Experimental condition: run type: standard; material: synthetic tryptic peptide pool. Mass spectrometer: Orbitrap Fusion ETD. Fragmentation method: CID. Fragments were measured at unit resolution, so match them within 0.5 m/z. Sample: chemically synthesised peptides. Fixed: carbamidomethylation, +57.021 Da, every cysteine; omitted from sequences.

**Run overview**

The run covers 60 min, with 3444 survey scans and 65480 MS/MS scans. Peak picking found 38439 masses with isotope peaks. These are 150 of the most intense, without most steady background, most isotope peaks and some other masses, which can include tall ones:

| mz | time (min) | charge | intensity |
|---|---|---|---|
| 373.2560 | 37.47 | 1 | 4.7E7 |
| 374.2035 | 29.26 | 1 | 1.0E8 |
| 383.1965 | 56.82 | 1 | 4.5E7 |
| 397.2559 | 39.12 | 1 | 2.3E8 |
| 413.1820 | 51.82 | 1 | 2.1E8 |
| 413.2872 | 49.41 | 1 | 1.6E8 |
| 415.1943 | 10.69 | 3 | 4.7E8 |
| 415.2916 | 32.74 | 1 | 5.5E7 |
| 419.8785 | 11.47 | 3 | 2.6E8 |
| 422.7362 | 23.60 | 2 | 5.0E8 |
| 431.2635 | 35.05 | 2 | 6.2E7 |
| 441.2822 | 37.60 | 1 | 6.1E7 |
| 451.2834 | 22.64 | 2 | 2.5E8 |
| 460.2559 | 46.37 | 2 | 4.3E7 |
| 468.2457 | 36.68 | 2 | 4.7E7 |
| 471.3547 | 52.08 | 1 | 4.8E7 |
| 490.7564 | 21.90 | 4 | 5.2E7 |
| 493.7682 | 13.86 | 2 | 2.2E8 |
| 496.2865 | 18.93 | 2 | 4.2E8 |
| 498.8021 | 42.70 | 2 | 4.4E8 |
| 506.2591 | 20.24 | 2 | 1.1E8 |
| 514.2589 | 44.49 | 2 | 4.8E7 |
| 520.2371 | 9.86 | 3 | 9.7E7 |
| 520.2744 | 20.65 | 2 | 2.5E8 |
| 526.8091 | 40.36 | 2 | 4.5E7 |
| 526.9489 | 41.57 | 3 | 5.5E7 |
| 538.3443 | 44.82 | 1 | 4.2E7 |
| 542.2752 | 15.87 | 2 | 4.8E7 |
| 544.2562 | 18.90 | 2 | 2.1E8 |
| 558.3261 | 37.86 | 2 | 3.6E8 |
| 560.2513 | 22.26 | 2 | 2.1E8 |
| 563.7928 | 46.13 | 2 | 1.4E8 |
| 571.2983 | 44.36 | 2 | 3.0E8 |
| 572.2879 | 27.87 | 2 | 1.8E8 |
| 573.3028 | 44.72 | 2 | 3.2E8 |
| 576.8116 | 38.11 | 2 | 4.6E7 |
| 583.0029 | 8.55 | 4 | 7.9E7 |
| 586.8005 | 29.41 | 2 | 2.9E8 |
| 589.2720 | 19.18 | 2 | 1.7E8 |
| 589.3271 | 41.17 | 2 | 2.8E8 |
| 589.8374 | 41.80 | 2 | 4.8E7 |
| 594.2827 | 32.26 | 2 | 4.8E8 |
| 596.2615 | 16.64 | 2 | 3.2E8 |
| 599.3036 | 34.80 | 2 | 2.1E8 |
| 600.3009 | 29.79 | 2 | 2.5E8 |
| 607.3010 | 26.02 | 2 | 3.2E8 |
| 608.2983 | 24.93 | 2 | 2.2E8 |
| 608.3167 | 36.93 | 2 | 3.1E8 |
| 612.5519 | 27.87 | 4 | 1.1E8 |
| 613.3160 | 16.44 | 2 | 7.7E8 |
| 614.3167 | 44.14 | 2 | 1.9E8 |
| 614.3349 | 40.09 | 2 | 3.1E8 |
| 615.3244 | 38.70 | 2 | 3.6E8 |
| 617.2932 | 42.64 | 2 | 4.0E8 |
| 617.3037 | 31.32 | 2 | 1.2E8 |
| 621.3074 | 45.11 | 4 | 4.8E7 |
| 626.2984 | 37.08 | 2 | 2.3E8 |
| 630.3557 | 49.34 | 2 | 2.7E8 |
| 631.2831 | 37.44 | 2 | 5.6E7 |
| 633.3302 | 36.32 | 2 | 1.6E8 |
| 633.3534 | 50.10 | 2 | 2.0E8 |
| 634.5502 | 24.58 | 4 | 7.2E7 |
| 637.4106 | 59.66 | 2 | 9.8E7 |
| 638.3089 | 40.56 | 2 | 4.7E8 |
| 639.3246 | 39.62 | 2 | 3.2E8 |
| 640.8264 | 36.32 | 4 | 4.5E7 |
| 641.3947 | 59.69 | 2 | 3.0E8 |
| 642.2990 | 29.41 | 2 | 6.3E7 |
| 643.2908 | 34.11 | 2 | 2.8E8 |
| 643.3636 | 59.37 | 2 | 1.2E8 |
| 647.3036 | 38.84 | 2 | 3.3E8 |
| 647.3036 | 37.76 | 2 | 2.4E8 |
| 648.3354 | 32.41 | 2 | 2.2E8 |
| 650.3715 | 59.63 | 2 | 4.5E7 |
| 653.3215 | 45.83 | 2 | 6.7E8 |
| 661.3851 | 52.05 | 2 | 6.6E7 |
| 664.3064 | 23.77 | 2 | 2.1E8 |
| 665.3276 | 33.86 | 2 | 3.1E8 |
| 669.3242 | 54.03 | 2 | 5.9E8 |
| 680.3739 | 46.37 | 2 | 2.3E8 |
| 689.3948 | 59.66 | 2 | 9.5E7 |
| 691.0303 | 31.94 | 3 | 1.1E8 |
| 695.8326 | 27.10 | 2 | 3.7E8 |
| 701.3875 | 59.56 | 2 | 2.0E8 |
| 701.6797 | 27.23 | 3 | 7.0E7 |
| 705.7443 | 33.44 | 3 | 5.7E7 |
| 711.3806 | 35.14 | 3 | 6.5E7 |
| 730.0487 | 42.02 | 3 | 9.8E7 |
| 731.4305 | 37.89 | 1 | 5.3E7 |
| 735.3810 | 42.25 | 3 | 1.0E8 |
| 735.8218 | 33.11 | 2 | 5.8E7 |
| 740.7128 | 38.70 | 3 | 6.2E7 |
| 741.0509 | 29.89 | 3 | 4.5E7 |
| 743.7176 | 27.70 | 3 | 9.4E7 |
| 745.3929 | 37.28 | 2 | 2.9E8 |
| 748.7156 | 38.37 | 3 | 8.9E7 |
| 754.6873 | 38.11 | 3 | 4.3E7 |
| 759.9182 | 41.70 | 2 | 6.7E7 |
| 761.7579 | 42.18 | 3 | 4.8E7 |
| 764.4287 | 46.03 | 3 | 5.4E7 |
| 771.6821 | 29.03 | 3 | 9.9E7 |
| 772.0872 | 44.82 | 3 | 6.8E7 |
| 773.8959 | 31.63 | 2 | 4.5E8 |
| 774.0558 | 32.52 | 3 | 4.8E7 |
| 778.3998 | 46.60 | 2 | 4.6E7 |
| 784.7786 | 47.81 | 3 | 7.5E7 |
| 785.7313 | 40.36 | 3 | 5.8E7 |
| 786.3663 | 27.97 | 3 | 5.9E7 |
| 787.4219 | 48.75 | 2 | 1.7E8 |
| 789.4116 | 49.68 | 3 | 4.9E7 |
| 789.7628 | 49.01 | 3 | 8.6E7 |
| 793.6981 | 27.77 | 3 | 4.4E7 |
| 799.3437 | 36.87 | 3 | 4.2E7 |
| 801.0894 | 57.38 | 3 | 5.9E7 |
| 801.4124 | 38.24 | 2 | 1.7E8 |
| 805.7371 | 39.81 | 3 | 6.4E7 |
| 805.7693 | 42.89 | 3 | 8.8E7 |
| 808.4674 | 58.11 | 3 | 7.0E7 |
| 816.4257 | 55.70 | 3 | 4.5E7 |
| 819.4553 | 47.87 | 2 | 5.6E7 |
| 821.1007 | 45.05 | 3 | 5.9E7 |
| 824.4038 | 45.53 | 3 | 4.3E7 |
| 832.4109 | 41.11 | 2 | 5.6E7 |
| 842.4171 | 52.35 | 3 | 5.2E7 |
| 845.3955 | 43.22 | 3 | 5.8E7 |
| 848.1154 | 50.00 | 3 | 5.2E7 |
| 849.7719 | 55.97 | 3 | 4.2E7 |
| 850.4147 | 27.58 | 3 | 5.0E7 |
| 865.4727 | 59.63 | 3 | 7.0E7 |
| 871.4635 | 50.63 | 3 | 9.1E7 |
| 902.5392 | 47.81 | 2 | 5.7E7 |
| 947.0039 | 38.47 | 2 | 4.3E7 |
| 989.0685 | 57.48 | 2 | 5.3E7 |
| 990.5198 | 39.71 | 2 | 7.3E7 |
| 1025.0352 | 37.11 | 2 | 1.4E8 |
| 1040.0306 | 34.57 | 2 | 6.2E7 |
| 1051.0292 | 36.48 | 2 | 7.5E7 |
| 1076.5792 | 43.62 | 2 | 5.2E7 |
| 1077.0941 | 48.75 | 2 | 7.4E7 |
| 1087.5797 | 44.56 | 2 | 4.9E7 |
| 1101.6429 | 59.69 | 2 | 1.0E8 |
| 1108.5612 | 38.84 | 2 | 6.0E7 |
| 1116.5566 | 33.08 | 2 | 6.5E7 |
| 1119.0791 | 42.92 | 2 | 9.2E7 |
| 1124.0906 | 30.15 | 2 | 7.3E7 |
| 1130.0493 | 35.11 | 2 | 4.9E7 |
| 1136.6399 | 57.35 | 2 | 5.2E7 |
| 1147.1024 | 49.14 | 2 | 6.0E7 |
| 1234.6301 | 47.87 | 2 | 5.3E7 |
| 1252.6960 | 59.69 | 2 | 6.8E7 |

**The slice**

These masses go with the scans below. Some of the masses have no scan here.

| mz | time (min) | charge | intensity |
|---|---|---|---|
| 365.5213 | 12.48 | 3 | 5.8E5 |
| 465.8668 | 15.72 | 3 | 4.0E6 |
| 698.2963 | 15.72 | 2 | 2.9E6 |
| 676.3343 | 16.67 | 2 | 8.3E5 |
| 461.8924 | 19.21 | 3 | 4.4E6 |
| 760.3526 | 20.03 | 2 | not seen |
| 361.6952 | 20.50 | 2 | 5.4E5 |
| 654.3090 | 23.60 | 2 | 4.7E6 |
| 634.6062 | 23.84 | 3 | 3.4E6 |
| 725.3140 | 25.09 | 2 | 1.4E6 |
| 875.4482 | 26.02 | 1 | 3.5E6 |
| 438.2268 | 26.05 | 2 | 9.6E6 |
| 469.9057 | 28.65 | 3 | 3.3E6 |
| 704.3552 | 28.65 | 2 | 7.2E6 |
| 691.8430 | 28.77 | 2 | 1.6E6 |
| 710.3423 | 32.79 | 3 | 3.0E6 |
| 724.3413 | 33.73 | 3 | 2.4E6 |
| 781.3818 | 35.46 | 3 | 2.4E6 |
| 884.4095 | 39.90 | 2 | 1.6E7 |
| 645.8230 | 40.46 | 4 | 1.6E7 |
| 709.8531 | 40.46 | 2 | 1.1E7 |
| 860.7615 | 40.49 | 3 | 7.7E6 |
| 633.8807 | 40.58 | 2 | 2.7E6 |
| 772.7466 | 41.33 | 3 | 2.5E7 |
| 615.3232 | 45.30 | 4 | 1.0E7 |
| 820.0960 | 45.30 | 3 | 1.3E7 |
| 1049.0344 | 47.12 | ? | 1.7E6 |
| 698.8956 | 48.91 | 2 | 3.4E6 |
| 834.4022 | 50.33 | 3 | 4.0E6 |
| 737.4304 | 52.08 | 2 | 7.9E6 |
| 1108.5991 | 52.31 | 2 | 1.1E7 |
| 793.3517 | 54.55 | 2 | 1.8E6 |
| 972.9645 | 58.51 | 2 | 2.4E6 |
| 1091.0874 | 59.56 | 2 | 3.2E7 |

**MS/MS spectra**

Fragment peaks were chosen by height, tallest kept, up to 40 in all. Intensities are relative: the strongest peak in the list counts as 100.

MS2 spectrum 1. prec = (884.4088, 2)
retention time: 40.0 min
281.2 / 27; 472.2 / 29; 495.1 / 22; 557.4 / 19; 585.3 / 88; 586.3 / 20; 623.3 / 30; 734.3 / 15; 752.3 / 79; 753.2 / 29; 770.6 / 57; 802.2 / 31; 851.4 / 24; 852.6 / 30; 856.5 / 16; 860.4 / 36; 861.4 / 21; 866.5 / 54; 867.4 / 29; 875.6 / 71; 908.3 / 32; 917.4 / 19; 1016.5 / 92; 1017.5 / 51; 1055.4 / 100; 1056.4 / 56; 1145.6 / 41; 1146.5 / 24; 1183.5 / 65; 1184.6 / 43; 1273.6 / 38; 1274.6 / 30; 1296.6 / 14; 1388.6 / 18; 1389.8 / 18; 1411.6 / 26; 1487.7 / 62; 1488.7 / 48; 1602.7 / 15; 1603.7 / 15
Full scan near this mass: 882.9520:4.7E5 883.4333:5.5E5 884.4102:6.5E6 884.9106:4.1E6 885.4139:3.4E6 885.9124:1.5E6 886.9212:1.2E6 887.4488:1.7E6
Assignment: DIQDLKFGVEQDVDM(ox)
Match probability: 99%
Other contenders: none found
Peaks accounted for: 281.2 [y2+], 495.1 [y4+], 623.3 [y5+], 752.3 [y6+], 851.4 [y7+], 908.3 [y8+], 1055.4 [y9+], 1183.5 [y10+], 1296.6 [y11+], 1411.6 [y12+], 770.6 [y13++], 472.2 [b4+], 585.3 [b5+], 860.4 [b7+], 917.4 [b8+], 1016.5 [b9+], 1145.6 [b10+], 1273.6 [b11+], 1388.6 [b12+], 1487.7 [b13+], 1602.7 [b14+], 802.2 [b14++], 734.3 [y6-H2O+], 557.4 [a5+], 875.6 [precursor-H2O++], 586.3 [b5+ 13C], 753.2 [y6+ 13C], 861.4 [b7+ 13C], 1017.5 [b9+ 13C], 1056.4 [y9+ 13C], 1146.5 [b10+ 13C], 1184.6 [y10+ 13C], 1274.6 [b11+ 13C], 1389.8 [b12+ 13C], 1488.7 [b13+ 13C], 1603.7 [b14+ 13C]

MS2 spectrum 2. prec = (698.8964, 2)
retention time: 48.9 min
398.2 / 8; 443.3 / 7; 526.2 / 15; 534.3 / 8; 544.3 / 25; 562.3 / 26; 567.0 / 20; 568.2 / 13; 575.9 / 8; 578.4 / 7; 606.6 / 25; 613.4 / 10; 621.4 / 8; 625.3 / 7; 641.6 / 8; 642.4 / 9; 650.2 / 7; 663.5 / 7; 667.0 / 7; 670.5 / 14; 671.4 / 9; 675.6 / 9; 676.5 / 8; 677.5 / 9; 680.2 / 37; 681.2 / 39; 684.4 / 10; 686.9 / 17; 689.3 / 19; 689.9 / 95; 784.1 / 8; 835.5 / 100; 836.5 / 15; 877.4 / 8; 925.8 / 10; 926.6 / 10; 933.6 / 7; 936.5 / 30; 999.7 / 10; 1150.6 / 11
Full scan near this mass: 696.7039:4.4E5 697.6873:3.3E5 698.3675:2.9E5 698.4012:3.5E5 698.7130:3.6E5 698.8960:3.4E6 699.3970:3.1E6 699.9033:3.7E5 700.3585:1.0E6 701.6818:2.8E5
Assignment: VFTLTPGLAVHLE
Match probability: 99%
Other contenders: none found
Peaks accounted for: 398.2 [y3+], 681.2 [y6+], 835.5 [y8+], 936.5 [y9+], 1150.6 [y11+], 575.9 [y11++], 562.3 [b5+], 999.7 [b10+], 625.3 [b12++], 663.5 [y6-H2O+], 567.0 [y11-H2O++], 443.3 [b4-H2O+], 544.3 [b5-H2O+], 534.3 [a5+], 689.9 [precursor-H2O++], 836.5 [y8+ 13C]

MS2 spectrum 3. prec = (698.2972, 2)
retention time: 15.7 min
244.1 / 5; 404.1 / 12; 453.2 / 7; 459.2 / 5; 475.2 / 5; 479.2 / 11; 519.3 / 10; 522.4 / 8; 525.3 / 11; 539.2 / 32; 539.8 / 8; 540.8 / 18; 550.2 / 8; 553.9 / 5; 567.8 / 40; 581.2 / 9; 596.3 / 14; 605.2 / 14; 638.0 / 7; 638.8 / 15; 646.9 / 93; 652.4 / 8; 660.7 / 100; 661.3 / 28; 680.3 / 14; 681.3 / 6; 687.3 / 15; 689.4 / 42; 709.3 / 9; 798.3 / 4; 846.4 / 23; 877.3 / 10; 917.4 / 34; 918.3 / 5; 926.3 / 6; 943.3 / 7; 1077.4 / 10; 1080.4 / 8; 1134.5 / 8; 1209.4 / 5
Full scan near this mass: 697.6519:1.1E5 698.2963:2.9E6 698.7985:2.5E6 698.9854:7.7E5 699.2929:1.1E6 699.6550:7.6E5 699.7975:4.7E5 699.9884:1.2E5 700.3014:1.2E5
Assignment: SVEHQQHACGWG
Match probability: 99%
Other contenders: none found
Peaks accounted for: 479.2 [y4+], 550.2 [y5+], 687.3 [y6+], 943.3 [y8+], 1080.4 [y9+], 540.8 [y9++], 1209.4 [y10+], 605.2 [y10++], 453.2 [b4+], 581.2 [b5+], 709.3 [b6+], 846.4 [b7+], 917.4 [b8+], 459.2 [b8++], 1077.4 [b9+], 539.2 [b9++], 1134.5 [b10+], 567.8 [b10++], 660.7 [b11++], 244.1 [y2-H2O+], 798.3 [y7-NH3+], 926.3 [y8-NH3+], 596.3 [y10-H2O++], 689.4 [precursor-H2O++], 918.3 [b8+ 13C]

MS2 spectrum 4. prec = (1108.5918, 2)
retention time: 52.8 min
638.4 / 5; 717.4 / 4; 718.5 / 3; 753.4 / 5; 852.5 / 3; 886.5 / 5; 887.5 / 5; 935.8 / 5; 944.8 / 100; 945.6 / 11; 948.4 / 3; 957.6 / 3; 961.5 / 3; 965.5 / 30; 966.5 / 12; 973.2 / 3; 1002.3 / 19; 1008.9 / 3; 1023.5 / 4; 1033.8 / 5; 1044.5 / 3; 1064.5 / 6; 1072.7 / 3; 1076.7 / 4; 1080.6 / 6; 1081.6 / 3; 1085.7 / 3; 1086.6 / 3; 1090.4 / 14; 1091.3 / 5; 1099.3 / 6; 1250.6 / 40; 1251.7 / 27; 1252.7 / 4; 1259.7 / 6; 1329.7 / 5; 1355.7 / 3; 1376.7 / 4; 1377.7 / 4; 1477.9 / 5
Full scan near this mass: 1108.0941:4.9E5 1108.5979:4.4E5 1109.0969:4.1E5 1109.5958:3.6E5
Assignment: VIDPPDTNLPPGIN(deam)LWLGQR
Match probability: 40%
Other contenders: VIDPPDTNLPPGINLWLGQR as its M+1 isotope (30%); VIDPPDTNLPPGINLWLGQ(deam)R (15%); none of these (15%)
Peaks accounted for (best match): 944.8 [y17++], 1002.3 [y18++], 852.5 [b8+], 965.5 [b9+], 1329.7 [b13+], 948.4 [b9-NH3+], 1044.5 [b10-H2O+], 966.5 [b9+ 13C]

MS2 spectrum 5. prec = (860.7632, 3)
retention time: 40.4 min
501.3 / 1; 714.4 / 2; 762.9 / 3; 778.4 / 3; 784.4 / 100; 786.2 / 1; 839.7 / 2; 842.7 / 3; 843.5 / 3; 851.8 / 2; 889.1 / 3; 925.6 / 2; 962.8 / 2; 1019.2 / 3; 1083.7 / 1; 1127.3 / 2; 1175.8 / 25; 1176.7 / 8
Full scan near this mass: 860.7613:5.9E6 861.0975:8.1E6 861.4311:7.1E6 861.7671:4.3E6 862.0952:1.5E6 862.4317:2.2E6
Assignment: TEPSEIM(ox)PHIYNYLIFDKPEK
Match probability: 90%
Other contenders: none found
Peaks accounted for: 501.3 [y4+], 889.1 [y14++], 962.8 [y15++], 1019.2 [y16++], 1175.8 [y19++], 784.4 [y19+++], 762.9 [y12-H2O++]

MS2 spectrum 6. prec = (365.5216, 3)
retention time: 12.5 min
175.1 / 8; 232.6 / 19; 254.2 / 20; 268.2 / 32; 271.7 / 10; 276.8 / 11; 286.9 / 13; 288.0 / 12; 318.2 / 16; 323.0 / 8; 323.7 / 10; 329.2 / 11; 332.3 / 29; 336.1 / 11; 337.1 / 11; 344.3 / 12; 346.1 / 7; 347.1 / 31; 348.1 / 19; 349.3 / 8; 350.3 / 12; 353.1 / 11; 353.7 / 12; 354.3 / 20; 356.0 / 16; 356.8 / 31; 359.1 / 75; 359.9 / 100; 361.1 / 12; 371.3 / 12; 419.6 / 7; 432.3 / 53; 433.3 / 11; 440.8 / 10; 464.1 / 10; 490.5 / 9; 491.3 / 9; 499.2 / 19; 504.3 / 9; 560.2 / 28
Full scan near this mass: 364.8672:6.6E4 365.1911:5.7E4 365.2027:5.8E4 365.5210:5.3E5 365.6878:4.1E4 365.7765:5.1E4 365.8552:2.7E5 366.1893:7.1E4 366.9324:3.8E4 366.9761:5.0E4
Assignment: PTHQAQAWR
Match probability: 99%
Other contenders: none found
Peaks accounted for: 175.1 [y1+], 432.3 [y3+], 560.2 [y4+], 499.2 [y8++], 336.1 [b3+], 464.1 [b4+], 232.6 [b4++], 268.2 [b5++], 332.3 [b6++], 318.2 [b3-H2O+], 323.0 [b6-H2O++], 359.9 [precursor-H2O+++], 433.3 [y3+ 13C]

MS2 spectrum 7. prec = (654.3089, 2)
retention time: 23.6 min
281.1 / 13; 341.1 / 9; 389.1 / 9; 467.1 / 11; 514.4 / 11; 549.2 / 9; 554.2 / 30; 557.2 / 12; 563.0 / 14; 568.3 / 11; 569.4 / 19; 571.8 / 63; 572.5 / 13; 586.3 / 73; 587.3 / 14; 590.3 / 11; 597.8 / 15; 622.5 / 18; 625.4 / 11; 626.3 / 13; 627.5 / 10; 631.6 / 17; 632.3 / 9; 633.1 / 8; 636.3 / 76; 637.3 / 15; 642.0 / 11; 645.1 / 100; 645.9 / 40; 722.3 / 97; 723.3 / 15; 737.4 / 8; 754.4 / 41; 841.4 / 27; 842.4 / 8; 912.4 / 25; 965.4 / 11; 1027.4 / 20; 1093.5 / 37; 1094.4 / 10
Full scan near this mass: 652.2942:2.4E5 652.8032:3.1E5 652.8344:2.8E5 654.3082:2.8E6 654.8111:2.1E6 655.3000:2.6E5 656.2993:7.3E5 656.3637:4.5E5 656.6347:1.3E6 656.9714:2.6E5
Assignment: ITKNEPASADDF
Match probability: 99%
Other contenders: none found
Peaks accounted for: 281.1 [y2+], 467.1 [y4+], 554.2 [y5+], 722.3 [y7+], 965.4 [y9+], 1093.5 [y10+], 597.8 [y11++], 586.3 [b5+], 754.4 [b7+], 841.4 [b8+], 912.4 [b9+], 1027.4 [b10+], 514.4 [b10++], 571.8 [b11++], 568.3 [b5-H2O+], 569.4 [b5-NH3+], 737.4 [b7-NH3+], 645.1 [precursor-H2O++], 587.3 [b5+ 13C], 723.3 [y7+ 13C], 842.4 [b8+ 13C], 1094.4 [y10+ 13C]

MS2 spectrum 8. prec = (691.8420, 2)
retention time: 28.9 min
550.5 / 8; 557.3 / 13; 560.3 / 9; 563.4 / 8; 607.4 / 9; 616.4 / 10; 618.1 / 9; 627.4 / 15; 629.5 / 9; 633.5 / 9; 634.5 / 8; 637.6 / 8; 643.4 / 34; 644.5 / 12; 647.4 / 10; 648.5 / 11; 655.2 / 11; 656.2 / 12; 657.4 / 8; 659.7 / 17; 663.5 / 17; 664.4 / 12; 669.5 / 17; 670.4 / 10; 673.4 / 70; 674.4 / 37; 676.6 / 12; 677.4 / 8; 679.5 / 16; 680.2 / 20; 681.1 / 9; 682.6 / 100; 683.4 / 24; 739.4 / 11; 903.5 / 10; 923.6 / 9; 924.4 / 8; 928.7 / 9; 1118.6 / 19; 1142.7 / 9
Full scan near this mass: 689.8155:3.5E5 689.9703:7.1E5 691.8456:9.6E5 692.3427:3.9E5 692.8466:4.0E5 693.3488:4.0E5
Assignment: TYGSATQDLIGEK
Match probability: 30%
Other contenders: none of these (70%)
Peaks accounted for: 674.4 [y6+], 903.5 [y8+], 1118.6 [y11+], 682.6 [precursor-H2O++]

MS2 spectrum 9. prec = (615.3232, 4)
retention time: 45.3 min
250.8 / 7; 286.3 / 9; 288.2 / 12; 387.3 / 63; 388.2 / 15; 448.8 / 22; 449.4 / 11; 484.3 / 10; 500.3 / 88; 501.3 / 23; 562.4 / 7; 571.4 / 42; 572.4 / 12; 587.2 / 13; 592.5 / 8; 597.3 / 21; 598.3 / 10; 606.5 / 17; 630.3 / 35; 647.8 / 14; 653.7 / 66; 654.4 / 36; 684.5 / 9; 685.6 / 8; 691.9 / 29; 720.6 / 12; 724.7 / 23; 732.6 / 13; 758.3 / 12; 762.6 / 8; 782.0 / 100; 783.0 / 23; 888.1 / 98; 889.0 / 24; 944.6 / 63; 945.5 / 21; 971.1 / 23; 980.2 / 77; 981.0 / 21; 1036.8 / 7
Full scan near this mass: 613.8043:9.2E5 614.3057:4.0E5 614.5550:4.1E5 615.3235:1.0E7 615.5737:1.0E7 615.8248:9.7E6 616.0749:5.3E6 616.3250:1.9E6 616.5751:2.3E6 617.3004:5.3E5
Assignment: DAIVHTLQACHGCVPDLALVLR
Match probability: 90%
Other contenders: none found
Peaks accounted for: 288.2 [y2+], 387.3 [y3+], 500.3 [y4+], 250.8 [y4++], 571.4 [y5+], 286.3 [y5++], 684.5 [y6+], 448.8 [y8++], 720.6 [y19+++], 758.3 [y20+++], 732.6 [b13++], 888.1 [b16++], 592.5 [b16+++], 944.6 [b17++], 630.3 [b17+++], 980.2 [b18++], 653.7 [b18+++], 1036.8 [b19++], 724.7 [b20+++], 971.1 [b18-H2O++], 782.0 [b14++ or y21+++], 388.2 [y3+ 13C], 501.3 [y4+ 13C], 572.4 [y5+ 13C]

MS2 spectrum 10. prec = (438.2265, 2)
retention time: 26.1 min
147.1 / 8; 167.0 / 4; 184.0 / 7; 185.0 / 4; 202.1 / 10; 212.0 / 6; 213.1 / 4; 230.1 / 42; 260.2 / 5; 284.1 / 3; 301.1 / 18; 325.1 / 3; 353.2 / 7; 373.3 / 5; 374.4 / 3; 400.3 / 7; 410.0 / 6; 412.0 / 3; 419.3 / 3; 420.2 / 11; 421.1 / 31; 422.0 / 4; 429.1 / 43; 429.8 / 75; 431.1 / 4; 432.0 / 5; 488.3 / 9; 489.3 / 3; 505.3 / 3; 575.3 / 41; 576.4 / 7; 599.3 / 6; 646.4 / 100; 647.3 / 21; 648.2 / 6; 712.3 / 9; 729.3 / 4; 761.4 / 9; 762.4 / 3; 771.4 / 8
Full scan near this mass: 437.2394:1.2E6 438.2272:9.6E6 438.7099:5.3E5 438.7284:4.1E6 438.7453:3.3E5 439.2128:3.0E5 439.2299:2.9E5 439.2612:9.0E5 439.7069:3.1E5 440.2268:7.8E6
Assignment: NDASDLLK
Match probability: 99%
Other contenders: none found
Peaks accounted for: 147.1 [y1+], 260.2 [y2+], 373.3 [y3+], 488.3 [y4+], 575.3 [y5+], 646.4 [y6+], 761.4 [y7+], 230.1 [b2+], 301.1 [b3+], 729.3 [b7+], 212.0 [b2-H2O+], 284.1 [b3-NH3+], 712.3 [b7-NH3+], 202.1 [a2+], 429.1 [precursor-H2O++], 489.3 [y4+ 13C], 576.4 [y5+ 13C], 647.3 [y6+ 13C], 762.4 [y7+ 13C]

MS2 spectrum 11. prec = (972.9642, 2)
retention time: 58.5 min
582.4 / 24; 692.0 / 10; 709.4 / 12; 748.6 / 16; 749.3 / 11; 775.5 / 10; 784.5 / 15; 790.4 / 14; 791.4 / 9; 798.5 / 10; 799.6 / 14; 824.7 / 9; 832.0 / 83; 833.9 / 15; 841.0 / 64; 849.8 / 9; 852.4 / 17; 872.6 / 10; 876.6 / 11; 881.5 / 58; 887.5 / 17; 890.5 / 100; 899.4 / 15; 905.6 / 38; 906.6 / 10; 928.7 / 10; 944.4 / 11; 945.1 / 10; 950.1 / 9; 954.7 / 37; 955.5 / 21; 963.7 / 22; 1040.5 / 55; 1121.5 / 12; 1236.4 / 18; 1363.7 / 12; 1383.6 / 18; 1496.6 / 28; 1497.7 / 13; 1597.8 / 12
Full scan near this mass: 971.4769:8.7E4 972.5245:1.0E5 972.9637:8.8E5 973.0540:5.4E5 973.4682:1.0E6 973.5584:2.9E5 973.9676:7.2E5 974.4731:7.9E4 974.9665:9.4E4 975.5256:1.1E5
Assignment: LGSTSYHDFLDFLTTVE
Match probability: 99%
Other contenders: none found
Peaks accounted for: 709.4 [y6+], 1121.5 [b10+], 1236.4 [b11+], 1383.6 [b12+], 1496.6 [b13+], 1597.8 [b14+], 799.6 [b14++], 899.4 [b16++], 841.0 [b15-H2O++], 890.5 [b16-H2O++], 1497.7 [b13+ 13C]

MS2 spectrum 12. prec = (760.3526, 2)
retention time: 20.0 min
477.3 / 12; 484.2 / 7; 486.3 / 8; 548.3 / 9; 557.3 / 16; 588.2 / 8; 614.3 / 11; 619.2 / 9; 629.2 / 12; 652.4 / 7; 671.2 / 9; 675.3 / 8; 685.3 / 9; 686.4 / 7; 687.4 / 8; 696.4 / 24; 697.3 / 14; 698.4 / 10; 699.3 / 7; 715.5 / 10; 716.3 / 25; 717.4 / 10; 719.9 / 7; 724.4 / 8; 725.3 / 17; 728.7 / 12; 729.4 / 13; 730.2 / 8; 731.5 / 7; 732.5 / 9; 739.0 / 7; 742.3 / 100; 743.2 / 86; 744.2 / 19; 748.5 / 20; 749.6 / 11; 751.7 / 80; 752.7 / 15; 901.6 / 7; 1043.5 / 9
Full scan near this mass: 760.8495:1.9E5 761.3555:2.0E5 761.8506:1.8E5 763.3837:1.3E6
Assignment: GTQEQDIEAASSQR
Match probability: 75%
Other contenders: none of these (25%)
Peaks accounted for: 477.3 [y4+], 548.3 [y5+], 619.2 [y6+], 748.5 [y7+], 901.6 [b8+], 1043.5 [b10+], 751.7 [precursor-H2O++], 749.6 [y7+ 13C]

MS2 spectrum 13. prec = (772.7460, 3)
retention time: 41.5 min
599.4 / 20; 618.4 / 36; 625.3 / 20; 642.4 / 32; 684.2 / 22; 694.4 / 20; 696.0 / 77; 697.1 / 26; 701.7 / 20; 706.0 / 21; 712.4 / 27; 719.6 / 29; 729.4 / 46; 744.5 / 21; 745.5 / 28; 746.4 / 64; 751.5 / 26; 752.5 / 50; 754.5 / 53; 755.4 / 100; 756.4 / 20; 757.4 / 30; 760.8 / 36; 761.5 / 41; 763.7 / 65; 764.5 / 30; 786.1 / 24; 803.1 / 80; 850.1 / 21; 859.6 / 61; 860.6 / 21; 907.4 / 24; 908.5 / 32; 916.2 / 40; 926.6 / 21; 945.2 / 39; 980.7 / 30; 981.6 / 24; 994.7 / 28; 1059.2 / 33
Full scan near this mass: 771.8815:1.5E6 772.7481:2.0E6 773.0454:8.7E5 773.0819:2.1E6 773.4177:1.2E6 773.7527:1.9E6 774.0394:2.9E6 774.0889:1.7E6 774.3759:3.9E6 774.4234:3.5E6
Assignment: AATLEILTLKDCQIQDSQLR
Match probability: 99%
Other contenders: none found
Peaks accounted for: 618.4 [y5+], 746.4 [y6+], 696.0 [y11++], 752.5 [y12++], 803.1 [y13++], 916.2 [y15++], 980.7 [y16++], 599.4 [b6+], 712.4 [b7+], 926.6 [b9+], 729.4 [b13++], 786.1 [b14++], 850.1 [b15++], 694.4 [b7-H2O+], 859.6 [y7+ or y14++]

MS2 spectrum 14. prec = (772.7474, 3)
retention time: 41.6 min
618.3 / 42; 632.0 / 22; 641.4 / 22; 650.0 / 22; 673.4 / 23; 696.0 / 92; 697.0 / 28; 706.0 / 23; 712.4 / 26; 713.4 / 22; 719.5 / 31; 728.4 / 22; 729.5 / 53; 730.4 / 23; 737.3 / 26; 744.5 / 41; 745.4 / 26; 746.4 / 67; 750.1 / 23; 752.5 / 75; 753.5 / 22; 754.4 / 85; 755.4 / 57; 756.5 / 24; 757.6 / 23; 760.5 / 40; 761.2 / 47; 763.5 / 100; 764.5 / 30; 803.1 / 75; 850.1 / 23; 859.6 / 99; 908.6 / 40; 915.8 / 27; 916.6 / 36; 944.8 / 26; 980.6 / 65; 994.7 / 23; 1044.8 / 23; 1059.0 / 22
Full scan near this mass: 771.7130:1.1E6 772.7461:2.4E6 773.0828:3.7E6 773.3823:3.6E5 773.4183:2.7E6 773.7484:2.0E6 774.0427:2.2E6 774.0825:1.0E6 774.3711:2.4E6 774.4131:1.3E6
Same precursor as scan 13 and at about the same time. Recurring here: scan 13's b13++, b15++, y5+, y6+, y11++, y12++, y13++ and y16++.
Assignment: AATLEILTLKDCQIQDSQLR
Match probability: 90%
Other contenders: none found
Peaks accounted for: 618.3 [y5+], 746.4 [y6+], 632.0 [y10++], 696.0 [y11++], 752.5 [y12++], 803.1 [y13++], 980.6 [y16++], 712.4 [b7+], 729.5 [b13++], 850.1 [b15++], 728.4 [y6-H2O+], 859.6 [y7+ or y14++]

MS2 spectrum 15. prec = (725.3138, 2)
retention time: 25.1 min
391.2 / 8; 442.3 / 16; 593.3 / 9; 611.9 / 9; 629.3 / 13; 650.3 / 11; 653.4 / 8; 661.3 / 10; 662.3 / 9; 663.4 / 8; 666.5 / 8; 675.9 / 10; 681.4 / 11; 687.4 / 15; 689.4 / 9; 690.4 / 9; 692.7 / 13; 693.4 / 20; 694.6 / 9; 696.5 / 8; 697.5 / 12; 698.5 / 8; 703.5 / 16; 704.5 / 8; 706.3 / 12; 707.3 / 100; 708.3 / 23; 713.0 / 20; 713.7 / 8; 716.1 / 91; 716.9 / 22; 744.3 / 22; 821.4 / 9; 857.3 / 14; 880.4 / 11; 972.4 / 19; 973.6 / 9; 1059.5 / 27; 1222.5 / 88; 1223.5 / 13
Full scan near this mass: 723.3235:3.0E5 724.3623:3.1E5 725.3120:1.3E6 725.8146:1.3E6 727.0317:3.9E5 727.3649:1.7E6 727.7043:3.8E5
Assignment: VQYSDIDYM(ox)DGK
Match probability: 99%
Other contenders: none found
Peaks accounted for: 629.3 [y5+], 744.3 [y6+], 857.3 [y7+], 972.4 [y8+], 1059.5 [y9+], 1222.5 [y10+], 611.9 [y10++], 675.9 [y11++], 391.2 [b3+], 593.3 [b5+], 706.3 [b6+], 821.4 [b7+], 689.4 [b6-NH3+], 716.1 [precursor-H2O++], 1223.5 [y10+ 13C]

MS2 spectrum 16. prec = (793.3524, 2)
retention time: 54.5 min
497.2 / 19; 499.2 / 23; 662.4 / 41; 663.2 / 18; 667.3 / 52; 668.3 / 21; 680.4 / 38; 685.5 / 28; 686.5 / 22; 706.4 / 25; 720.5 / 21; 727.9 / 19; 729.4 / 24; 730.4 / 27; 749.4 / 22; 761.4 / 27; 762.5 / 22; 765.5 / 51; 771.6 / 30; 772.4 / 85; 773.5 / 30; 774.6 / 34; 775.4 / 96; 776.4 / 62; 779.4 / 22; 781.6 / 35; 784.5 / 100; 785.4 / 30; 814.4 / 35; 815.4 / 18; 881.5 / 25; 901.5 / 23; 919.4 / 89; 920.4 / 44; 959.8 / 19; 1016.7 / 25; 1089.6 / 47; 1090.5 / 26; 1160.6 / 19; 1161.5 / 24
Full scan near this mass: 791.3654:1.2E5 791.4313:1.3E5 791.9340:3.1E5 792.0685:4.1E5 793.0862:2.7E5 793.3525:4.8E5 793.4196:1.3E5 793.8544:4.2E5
Assignment: DFYAGLFSWDEVH
Match probability: 99%
Other contenders: none found
Peaks accounted for: 499.2 [y4+], 685.5 [y5+], 772.4 [y6+], 919.4 [y7+], 1089.6 [y9+], 1160.6 [y10+], 662.4 [y11++], 497.2 [b4+], 667.3 [b6+], 814.4 [b7+], 901.5 [b8+], 784.5 [precursor-H2O++], 668.3 [b6+ 13C], 773.5 [y6+ 13C], 815.4 [b7+ 13C], 920.4 [y7+ 13C], 1090.5 [y9+ 13C]

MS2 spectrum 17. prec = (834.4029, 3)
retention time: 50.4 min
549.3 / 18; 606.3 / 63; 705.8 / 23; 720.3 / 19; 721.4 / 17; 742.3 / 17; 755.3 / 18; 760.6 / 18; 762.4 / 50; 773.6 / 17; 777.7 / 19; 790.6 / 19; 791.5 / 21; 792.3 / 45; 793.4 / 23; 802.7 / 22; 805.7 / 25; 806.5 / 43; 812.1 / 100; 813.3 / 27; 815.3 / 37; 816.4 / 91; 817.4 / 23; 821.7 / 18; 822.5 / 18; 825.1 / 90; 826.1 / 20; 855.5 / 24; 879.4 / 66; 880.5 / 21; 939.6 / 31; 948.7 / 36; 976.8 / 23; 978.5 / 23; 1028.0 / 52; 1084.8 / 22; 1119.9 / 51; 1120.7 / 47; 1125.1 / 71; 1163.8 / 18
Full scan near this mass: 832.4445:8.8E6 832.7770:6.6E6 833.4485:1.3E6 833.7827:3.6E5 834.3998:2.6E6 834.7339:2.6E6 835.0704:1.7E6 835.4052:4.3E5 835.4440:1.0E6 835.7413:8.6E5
Assignment: YVAICMPLHYGAFVSWGTCIR
Match probability: 99%
Other contenders: none found
Peaks accounted for: 549.3 [y4+], 606.3 [y5+], 792.3 [y6+], 879.4 [y7+], 978.5 [y8+], 777.7 [y13++], 1084.8 [y18++], 1119.9 [y19++], 762.4 [b13++], 812.1 [b14++], 855.5 [b15++], 948.7 [b16++], 976.8 [b17++], 720.3 [b6-H2O+], 793.4 [y6+ 13C], 880.5 [y7+ 13C]

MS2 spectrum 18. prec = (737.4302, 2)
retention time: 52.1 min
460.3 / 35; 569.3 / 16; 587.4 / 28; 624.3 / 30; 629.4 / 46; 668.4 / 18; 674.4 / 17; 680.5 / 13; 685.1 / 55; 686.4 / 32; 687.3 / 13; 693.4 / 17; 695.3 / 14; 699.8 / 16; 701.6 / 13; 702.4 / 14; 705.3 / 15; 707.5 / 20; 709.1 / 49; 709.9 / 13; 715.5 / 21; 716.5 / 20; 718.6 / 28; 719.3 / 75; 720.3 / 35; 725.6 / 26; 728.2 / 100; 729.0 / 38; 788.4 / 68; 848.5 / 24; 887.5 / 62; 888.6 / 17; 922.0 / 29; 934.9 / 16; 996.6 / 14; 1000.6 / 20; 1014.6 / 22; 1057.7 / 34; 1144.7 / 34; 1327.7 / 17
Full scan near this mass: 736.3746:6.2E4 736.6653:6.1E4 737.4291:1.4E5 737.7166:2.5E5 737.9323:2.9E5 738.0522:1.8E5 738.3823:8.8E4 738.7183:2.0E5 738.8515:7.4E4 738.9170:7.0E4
Assignment: SELSGLVNTISILK
Match probability: 99%
Other contenders: none found
Peaks accounted for: 460.3 [y4+], 674.4 [y6+], 788.4 [y7+], 887.5 [y8+], 1000.6 [y9+], 1057.7 [y10+], 1144.7 [y11+], 629.4 [y12++], 587.4 [b6+], 686.4 [b7+], 1014.6 [b10+], 1327.7 [b13+], 569.3 [b6-H2O+], 668.4 [b7-H2O+], 996.6 [b10-H2O+], 728.2 [precursor-H2O++], 687.3 [b7+ 13C], 888.6 [y8+ 13C]

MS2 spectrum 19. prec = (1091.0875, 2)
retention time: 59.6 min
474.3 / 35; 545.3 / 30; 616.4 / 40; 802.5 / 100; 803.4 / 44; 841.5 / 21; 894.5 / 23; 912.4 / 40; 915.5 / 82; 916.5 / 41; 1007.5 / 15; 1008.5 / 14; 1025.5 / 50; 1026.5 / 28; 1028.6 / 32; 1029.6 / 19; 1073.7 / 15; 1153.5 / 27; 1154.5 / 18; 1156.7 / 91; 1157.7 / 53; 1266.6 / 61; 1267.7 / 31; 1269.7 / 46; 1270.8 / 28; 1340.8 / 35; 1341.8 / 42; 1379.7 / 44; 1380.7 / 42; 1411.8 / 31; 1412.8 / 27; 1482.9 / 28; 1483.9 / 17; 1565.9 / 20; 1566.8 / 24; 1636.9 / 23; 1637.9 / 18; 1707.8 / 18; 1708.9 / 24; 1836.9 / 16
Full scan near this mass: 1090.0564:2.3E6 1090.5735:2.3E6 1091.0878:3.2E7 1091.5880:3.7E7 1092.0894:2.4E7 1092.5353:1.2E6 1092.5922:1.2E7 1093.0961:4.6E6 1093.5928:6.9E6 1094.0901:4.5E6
Assignment: EQEQALAAALAGILWAAGAAQK
Match probability: 99%
Other contenders: none found
Peaks accounted for: 474.3 [y5+], 545.3 [y6+], 616.4 [y7+], 802.5 [y8+], 915.5 [y9+], 1028.6 [y10+], 1156.7 [y12+], 1269.7 [y13+], 1340.8 [y14+], 1411.8 [y15+], 1482.9 [y16+], 841.5 [b8+], 912.4 [b9+], 1025.5 [b10+], 1153.5 [b12+], 1266.6 [b13+], 1379.7 [b14+], 1565.9 [b15+], 1636.9 [b16+], 1707.8 [b17+], 894.5 [b9-H2O+], 1007.5 [b10-H2O+], 803.4 [y8+ 13C], 916.5 [y9+ 13C], 1026.5 [b10+ 13C], 1029.6 [y10+ 13C], 1154.5 [b12+ 13C], 1157.7 [y12+ 13C], 1267.7 [b13+ 13C], 1270.8 [y13+ 13C], 1380.7 [b14+ 13C], 1412.8 [y15+ 13C], 1483.9 [y16+ 13C], 1566.8 [b15+ 13C], 1637.9 [b16+ 13C], 1708.9 [b17+ 13C]

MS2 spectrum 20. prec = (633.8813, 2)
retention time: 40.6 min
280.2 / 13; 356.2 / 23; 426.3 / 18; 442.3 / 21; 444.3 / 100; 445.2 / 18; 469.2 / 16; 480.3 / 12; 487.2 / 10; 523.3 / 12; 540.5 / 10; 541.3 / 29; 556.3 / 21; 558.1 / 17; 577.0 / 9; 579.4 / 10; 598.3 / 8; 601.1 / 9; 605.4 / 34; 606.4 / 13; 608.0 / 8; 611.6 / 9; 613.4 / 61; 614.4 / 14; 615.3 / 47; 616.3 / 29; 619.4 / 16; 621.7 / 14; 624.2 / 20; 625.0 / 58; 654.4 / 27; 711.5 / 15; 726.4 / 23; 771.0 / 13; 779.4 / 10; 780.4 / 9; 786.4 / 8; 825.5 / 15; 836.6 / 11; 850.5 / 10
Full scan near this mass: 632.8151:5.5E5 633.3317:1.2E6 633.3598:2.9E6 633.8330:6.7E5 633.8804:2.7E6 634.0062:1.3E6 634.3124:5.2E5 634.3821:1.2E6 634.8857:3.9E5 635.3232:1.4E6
Assignment: SVQLILGNPGLR
Match probability: 90%
Other contenders: none found
Peaks accounted for: 442.3 [y4+], 556.3 [y5+], 613.4 [y6+], 726.4 [y7+], 541.3 [b5+], 654.4 [b6+], 711.5 [b7+], 825.5 [b8+], 523.3 [b5-H2O+], 625.0 [precursor-H2O++], 614.4 [y6+ 13C]

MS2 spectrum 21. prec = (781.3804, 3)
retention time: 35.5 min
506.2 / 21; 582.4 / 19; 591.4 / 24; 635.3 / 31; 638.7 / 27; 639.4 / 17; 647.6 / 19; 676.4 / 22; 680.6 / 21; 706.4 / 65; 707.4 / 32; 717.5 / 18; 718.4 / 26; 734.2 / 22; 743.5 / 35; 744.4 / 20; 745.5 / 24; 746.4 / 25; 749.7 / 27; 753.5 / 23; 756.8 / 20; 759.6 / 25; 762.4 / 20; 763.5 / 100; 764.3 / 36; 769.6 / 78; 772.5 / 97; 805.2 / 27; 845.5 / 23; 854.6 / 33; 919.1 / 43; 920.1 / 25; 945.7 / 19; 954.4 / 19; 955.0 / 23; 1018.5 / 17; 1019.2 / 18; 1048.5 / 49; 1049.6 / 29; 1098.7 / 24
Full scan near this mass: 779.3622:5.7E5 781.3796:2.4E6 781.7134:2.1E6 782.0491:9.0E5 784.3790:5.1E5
Assignment: NHMGQLTGQLTIGADAVEAQCK
Match probability: 99%
Other contenders: none found
Peaks accounted for: 506.2 [y4+], 635.3 [y5+], 734.2 [y6+], 1048.5 [y10+], 591.4 [b11++], 647.6 [b12++], 676.4 [b13++], 769.6 [b15++], 854.6 [b17++], 919.1 [b18++], 954.4 [b19++], 1018.5 [b20++], 1098.7 [b21++], 582.4 [b11-H2O++], 845.5 [b17-H2O++], 743.5 [y21+++ or y14-H2O++], 805.2 [y7+ or b16++], 1049.6 [y10+ 13C]

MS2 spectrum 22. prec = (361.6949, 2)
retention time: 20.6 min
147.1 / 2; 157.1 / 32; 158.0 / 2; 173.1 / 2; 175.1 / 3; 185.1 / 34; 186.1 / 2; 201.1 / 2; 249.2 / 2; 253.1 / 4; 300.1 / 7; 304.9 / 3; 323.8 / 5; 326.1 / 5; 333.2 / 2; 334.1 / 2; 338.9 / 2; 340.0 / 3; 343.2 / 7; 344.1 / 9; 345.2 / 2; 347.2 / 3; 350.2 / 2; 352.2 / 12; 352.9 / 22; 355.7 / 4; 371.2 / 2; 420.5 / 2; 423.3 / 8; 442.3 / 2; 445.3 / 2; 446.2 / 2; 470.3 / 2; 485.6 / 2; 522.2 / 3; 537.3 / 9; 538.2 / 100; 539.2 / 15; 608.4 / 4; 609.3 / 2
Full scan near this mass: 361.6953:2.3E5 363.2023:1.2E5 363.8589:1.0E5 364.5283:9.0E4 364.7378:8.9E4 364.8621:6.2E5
Assignment: AIDAVPH
Match probability: 99%
Other contenders: none found
Peaks accounted for: 253.1 [y2+], 352.2 [y3+], 423.3 [y4+], 538.2 [y5+], 326.1 [y6++], 185.1 [b2+], 300.1 [b3+], 371.2 [b4+], 470.3 [b5+], 157.1 [a2+], 343.2 [a4+], 352.9 [precursor-H2O++], 539.2 [y5+ 13C]

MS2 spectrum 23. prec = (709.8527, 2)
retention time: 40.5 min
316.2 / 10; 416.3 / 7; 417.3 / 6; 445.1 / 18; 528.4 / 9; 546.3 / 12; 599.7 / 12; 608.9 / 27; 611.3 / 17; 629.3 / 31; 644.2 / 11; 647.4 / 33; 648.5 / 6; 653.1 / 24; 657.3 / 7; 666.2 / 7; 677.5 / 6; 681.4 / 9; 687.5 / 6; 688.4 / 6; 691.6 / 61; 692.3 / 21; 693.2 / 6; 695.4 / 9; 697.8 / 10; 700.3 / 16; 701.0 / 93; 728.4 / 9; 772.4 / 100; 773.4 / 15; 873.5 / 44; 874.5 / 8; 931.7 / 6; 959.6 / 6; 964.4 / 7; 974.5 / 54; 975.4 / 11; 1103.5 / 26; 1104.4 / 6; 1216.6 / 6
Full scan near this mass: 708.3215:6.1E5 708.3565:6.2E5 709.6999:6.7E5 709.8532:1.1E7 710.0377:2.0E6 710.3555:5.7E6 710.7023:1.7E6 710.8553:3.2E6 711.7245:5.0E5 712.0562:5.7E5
Assignment: MALETTPTSAFLH
Match probability: 99%
Other contenders: none found
Peaks accounted for: 416.3 [y3+], 772.4 [y7+], 873.5 [y8+], 974.5 [y9+], 1103.5 [y10+], 1216.6 [y11+], 608.9 [y11++], 316.2 [b3+], 445.1 [b4+], 546.3 [b5+], 647.4 [b6+], 657.3 [y6-H2O+], 528.4 [b5-H2O+], 629.3 [b6-H2O+], 701.0 [precursor-H2O++], 648.5 [b6+ 13C], 773.4 [y7+ 13C], 874.5 [y8+ 13C], 975.4 [y9+ 13C], 1104.4 [y10+ 13C]

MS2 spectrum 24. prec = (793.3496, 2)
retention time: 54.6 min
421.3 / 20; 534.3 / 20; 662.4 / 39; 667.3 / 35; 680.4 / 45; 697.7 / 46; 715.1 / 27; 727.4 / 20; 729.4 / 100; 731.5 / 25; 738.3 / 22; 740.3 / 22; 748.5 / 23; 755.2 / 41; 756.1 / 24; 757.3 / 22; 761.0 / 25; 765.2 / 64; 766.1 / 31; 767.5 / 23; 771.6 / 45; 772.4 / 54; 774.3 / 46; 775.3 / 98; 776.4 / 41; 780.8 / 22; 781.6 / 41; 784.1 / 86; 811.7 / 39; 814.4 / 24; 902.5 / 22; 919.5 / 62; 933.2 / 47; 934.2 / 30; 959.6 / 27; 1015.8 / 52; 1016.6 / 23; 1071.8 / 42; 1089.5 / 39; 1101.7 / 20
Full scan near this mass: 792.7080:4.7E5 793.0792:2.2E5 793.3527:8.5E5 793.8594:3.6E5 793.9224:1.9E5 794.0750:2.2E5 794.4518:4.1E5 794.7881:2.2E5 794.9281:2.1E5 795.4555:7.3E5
The same precursor as scan 16 and at about the same time. The peaks in common include that scan's b6+, b7+, y6+, y7+, y9+ and y11++.
Assignment: DFYAGLFSWDEVH
Match probability: 75%
Other contenders: none of these (25%)
Peaks accounted for: 772.4 [y6+], 919.5 [y7+], 1089.5 [y9+], 662.4 [y11++], 667.3 [b6+], 814.4 [b7+], 784.1 [precursor-H2O++]

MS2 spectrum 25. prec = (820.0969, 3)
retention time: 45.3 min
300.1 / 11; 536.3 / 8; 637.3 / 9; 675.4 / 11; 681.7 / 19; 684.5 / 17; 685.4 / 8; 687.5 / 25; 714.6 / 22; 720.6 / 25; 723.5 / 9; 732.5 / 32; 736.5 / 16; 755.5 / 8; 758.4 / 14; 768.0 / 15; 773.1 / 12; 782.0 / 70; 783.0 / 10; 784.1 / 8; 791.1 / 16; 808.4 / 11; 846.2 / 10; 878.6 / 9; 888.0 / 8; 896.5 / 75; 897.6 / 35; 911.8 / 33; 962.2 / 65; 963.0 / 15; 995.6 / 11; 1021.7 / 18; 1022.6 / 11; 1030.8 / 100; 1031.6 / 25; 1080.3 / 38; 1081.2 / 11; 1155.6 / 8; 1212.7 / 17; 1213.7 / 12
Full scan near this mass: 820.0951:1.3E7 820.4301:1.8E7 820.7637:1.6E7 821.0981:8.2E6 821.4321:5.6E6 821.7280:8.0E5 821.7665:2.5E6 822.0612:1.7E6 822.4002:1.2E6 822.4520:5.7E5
Same neutral mass as scan 9, in a different charge state and at about the same time. The peaks in common include that scan's b13++, b16++, y6+, y19+++ and y20+++.
Assignment: DAIVHTLQACHGCVPDLALVLR
Match probability: 99%
Other contenders: none found
Peaks accounted for: 684.5 [y6+], 896.5 [y8+], 995.6 [y9+], 1155.6 [y10+], 1212.7 [y11+], 675.4 [y12++], 755.5 [y13++], 791.1 [y14++], 911.8 [y16++], 962.2 [y17++], 1030.8 [y18++], 687.5 [y18+++], 1080.3 [y19++], 720.6 [y19+++], 758.4 [y20+++], 300.1 [b3+], 536.3 [b5+], 637.3 [b6+], 732.5 [b13++], 888.0 [b16++], 1021.7 [y18-H2O++], 723.5 [b13-H2O++], 773.1 [b14-H2O++], 782.0 [b14++ or y21+++], 878.6 [b8+ or y8-H2O+], 685.4 [y6+ 13C], 897.6 [y8+ 13C], 1213.7 [y11+ 13C]

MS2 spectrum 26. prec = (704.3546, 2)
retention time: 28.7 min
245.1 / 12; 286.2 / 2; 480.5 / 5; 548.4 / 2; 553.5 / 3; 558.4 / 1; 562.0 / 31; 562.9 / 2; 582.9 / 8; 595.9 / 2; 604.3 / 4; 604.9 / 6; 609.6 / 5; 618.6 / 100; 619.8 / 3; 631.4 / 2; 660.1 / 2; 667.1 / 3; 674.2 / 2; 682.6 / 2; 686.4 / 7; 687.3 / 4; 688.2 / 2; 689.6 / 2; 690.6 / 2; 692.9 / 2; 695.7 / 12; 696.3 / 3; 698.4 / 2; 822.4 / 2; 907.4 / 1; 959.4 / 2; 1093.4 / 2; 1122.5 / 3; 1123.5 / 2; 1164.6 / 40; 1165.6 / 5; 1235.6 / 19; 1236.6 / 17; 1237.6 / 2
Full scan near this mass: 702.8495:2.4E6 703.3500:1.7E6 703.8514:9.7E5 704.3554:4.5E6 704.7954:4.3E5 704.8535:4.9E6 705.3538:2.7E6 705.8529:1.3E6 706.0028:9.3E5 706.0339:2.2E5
Assignment: HNTVEQLHYIPG
Match probability: 85%
Other contenders: none of these (15%)
Peaks accounted for: 286.2 [y3+], 822.4 [b7+], 959.4 [b8+], 480.5 [b8++], 1122.5 [b9+], 562.0 [b9++], 1235.6 [b10+], 618.6 [b10++], 695.7 [precursor-H2O++], 1123.5 [b9+ 13C], 1236.6 [b10+ 13C]

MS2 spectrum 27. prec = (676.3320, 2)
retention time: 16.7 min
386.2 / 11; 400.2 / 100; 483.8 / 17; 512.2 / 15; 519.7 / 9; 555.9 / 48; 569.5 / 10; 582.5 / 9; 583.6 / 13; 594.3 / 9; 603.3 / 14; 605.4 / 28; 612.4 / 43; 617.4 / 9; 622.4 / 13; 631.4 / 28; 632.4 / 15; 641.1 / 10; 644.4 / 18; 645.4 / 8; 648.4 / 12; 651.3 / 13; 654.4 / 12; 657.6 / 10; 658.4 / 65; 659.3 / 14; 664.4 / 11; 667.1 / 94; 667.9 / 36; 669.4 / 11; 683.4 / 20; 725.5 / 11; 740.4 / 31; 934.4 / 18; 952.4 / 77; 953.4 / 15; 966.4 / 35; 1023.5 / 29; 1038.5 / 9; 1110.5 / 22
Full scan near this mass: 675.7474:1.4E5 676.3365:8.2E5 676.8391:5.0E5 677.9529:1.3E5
Assignment: AAVSGPEGPGEPRQ
Match probability: 99%
Other contenders: none found
Peaks accounted for: 400.2 [y3+], 683.4 [y6+], 740.4 [y7+], 966.4 [y9+], 483.8 [y9++], 1023.5 [y10+], 1110.5 [y11+], 555.9 [y11++], 605.4 [y12++], 641.1 [y13++], 386.2 [b5+], 612.4 [b7+], 669.4 [b8+], 952.4 [b11+], 603.3 [b13++], 594.3 [b7-H2O+], 651.3 [b8-H2O+], 934.4 [b11-H2O+], 512.2 [y4-NH3+ or y10++], 667.1 [precursor-H2O++], 953.4 [b11+ 13C]

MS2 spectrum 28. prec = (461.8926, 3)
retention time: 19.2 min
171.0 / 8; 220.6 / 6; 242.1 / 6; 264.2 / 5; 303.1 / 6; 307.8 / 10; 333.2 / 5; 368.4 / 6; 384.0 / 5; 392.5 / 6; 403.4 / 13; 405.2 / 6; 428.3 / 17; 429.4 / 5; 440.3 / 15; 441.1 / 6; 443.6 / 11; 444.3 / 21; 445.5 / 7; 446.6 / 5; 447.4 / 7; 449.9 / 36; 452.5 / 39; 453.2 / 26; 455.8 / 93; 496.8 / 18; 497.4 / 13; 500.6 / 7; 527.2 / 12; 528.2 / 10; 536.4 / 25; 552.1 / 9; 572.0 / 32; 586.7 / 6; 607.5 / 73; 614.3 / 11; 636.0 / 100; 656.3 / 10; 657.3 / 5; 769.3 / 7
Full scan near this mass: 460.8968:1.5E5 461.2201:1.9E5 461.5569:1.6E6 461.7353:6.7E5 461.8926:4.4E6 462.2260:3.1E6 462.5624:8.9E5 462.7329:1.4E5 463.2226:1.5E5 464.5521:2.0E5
Assignment: LGAAAEGTGGEHWK
Match probability: 99%
Other contenders: none found
Peaks accounted for: 333.2 [y2+], 656.3 [y5+], 536.4 [y10++], 572.0 [y11++], 607.5 [y12++], 636.0 [y13++], 171.0 [b2+], 242.1 [b3+], 453.2 [y3-NH3+], 527.2 [y10-H2O++], 455.8 [precursor-H2O+++], 657.3 [y5+ 13C]

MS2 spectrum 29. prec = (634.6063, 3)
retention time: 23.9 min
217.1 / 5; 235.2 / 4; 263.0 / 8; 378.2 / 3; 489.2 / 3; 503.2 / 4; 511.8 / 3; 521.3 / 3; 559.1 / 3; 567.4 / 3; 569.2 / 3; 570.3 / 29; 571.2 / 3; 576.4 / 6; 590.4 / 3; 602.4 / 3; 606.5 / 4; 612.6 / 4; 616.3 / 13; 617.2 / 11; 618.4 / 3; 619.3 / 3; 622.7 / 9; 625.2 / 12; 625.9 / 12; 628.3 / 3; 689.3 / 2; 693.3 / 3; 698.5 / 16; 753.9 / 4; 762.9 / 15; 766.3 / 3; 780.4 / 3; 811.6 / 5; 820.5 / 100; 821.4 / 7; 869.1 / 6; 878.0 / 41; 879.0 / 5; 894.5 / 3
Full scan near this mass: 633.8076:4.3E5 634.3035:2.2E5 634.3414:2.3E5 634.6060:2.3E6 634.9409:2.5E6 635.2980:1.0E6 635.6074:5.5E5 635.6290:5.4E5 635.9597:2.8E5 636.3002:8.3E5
Assignment: FDDEEDEQNSGDVFKK
Match probability: 99%
Other contenders: none found
Peaks accounted for: 521.3 [y4+], 693.3 [y6+], 780.4 [y7+], 894.5 [y8+], 511.8 [y9++], 576.4 [y10++], 698.5 [y12++], 762.9 [y13++], 820.5 [y14++], 878.0 [y15++], 263.0 [b2+], 378.2 [b3+], 489.2 [b4-H2O+], 235.2 [a2+]

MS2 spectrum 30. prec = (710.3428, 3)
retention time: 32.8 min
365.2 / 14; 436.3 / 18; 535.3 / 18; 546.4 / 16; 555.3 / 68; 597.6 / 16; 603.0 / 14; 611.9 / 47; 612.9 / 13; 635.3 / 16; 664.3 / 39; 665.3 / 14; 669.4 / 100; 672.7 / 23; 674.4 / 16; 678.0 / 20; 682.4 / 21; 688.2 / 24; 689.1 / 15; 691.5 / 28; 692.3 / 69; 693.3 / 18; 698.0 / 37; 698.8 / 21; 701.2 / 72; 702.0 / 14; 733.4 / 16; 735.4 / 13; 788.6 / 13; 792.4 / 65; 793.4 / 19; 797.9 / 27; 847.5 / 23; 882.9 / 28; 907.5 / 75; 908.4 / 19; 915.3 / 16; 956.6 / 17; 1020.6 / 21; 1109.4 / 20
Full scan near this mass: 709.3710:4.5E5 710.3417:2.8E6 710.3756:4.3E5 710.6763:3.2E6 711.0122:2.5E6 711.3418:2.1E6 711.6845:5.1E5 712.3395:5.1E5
Assignment: LPSANHSDSAELDGAEVAFAK
Match probability: 90%
Other contenders: none found
Peaks accounted for: 365.2 [y3+], 436.3 [y4+], 535.3 [y5+], 664.3 [y6+], 735.4 [y7+], 792.4 [y8+], 907.5 [y9+], 1020.6 [y10+], 672.7 [y20+++], 1109.4 [b11+], 555.3 [b11++], 611.9 [b12++], 669.4 [b13++], 698.0 [b14++], 733.4 [b15++], 797.9 [b16++], 847.5 [b17++], 882.9 [b18++], 956.6 [b19++], 546.4 [b11-H2O++], 603.0 [b12-H2O++], 665.3 [y6+ 13C], 793.4 [y8+ 13C], 908.4 [y9+ 13C]

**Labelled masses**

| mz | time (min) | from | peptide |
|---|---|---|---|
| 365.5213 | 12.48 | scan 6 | PTHQAQAWR |
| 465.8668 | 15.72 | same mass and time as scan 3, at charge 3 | SVEHQQHACGWG |
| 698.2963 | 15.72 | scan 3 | SVEHQQHACGWG |
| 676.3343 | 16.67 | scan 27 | AAVSGPEGPGEPRQ |
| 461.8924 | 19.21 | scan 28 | LGAAAEGTGGEHWK |
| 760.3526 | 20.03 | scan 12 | GTQEQDIEAASSQR (uncertain) |
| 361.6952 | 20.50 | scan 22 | AIDAVPH |
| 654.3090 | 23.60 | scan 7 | ITKNEPASADDF |
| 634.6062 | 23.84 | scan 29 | FDDEEDEQNSGDVFKK |
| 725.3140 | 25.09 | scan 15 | VQYSDIDYM(ox)DGK |
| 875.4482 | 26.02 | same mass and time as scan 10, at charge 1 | NDASDLLK |
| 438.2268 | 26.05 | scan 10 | NDASDLLK |
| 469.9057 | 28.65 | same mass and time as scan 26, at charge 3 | HNTVEQLHYIPG |
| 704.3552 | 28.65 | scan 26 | HNTVEQLHYIPG |
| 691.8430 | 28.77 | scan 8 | TYGSATQDLIGEK (only a guess) |
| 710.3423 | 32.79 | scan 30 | LPSANHSDSAELDGAEVAFAK |
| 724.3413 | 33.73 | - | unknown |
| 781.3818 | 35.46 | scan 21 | NHMGQLTGQLTIGADAVEAQCK |
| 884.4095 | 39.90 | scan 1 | DIQDLKFGVEQDVDM(ox) |
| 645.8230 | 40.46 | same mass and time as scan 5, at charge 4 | TEPSEIM(ox)PHIYNYLIFDKPEK |
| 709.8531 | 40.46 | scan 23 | MALETTPTSAFLH |
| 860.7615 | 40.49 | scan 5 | TEPSEIM(ox)PHIYNYLIFDKPEK |
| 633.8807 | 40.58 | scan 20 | SVQLILGNPGLR |
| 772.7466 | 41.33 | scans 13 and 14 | AATLEILTLKDCQIQDSQLR |
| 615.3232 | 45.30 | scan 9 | DAIVHTLQACHGCVPDLALVLR |
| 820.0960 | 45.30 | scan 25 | DAIVHTLQACHGCVPDLALVLR |
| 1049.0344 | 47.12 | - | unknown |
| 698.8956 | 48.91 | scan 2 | VFTLTPGLAVHLE |
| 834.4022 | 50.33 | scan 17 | YVAICMPLHYGAFVSWGTCIR |
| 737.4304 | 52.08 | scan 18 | SELSGLVNTISILK |
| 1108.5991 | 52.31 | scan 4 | VIDPPDTNLPPGIN(deam)LWLGQR (modification uncertain) |
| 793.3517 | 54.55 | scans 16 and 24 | DFYAGLFSWDEVH |
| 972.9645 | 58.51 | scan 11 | LGSTSYHDFLDFLTTVE |
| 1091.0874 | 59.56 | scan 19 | EQEQALAAALAGILWAAGAAQK |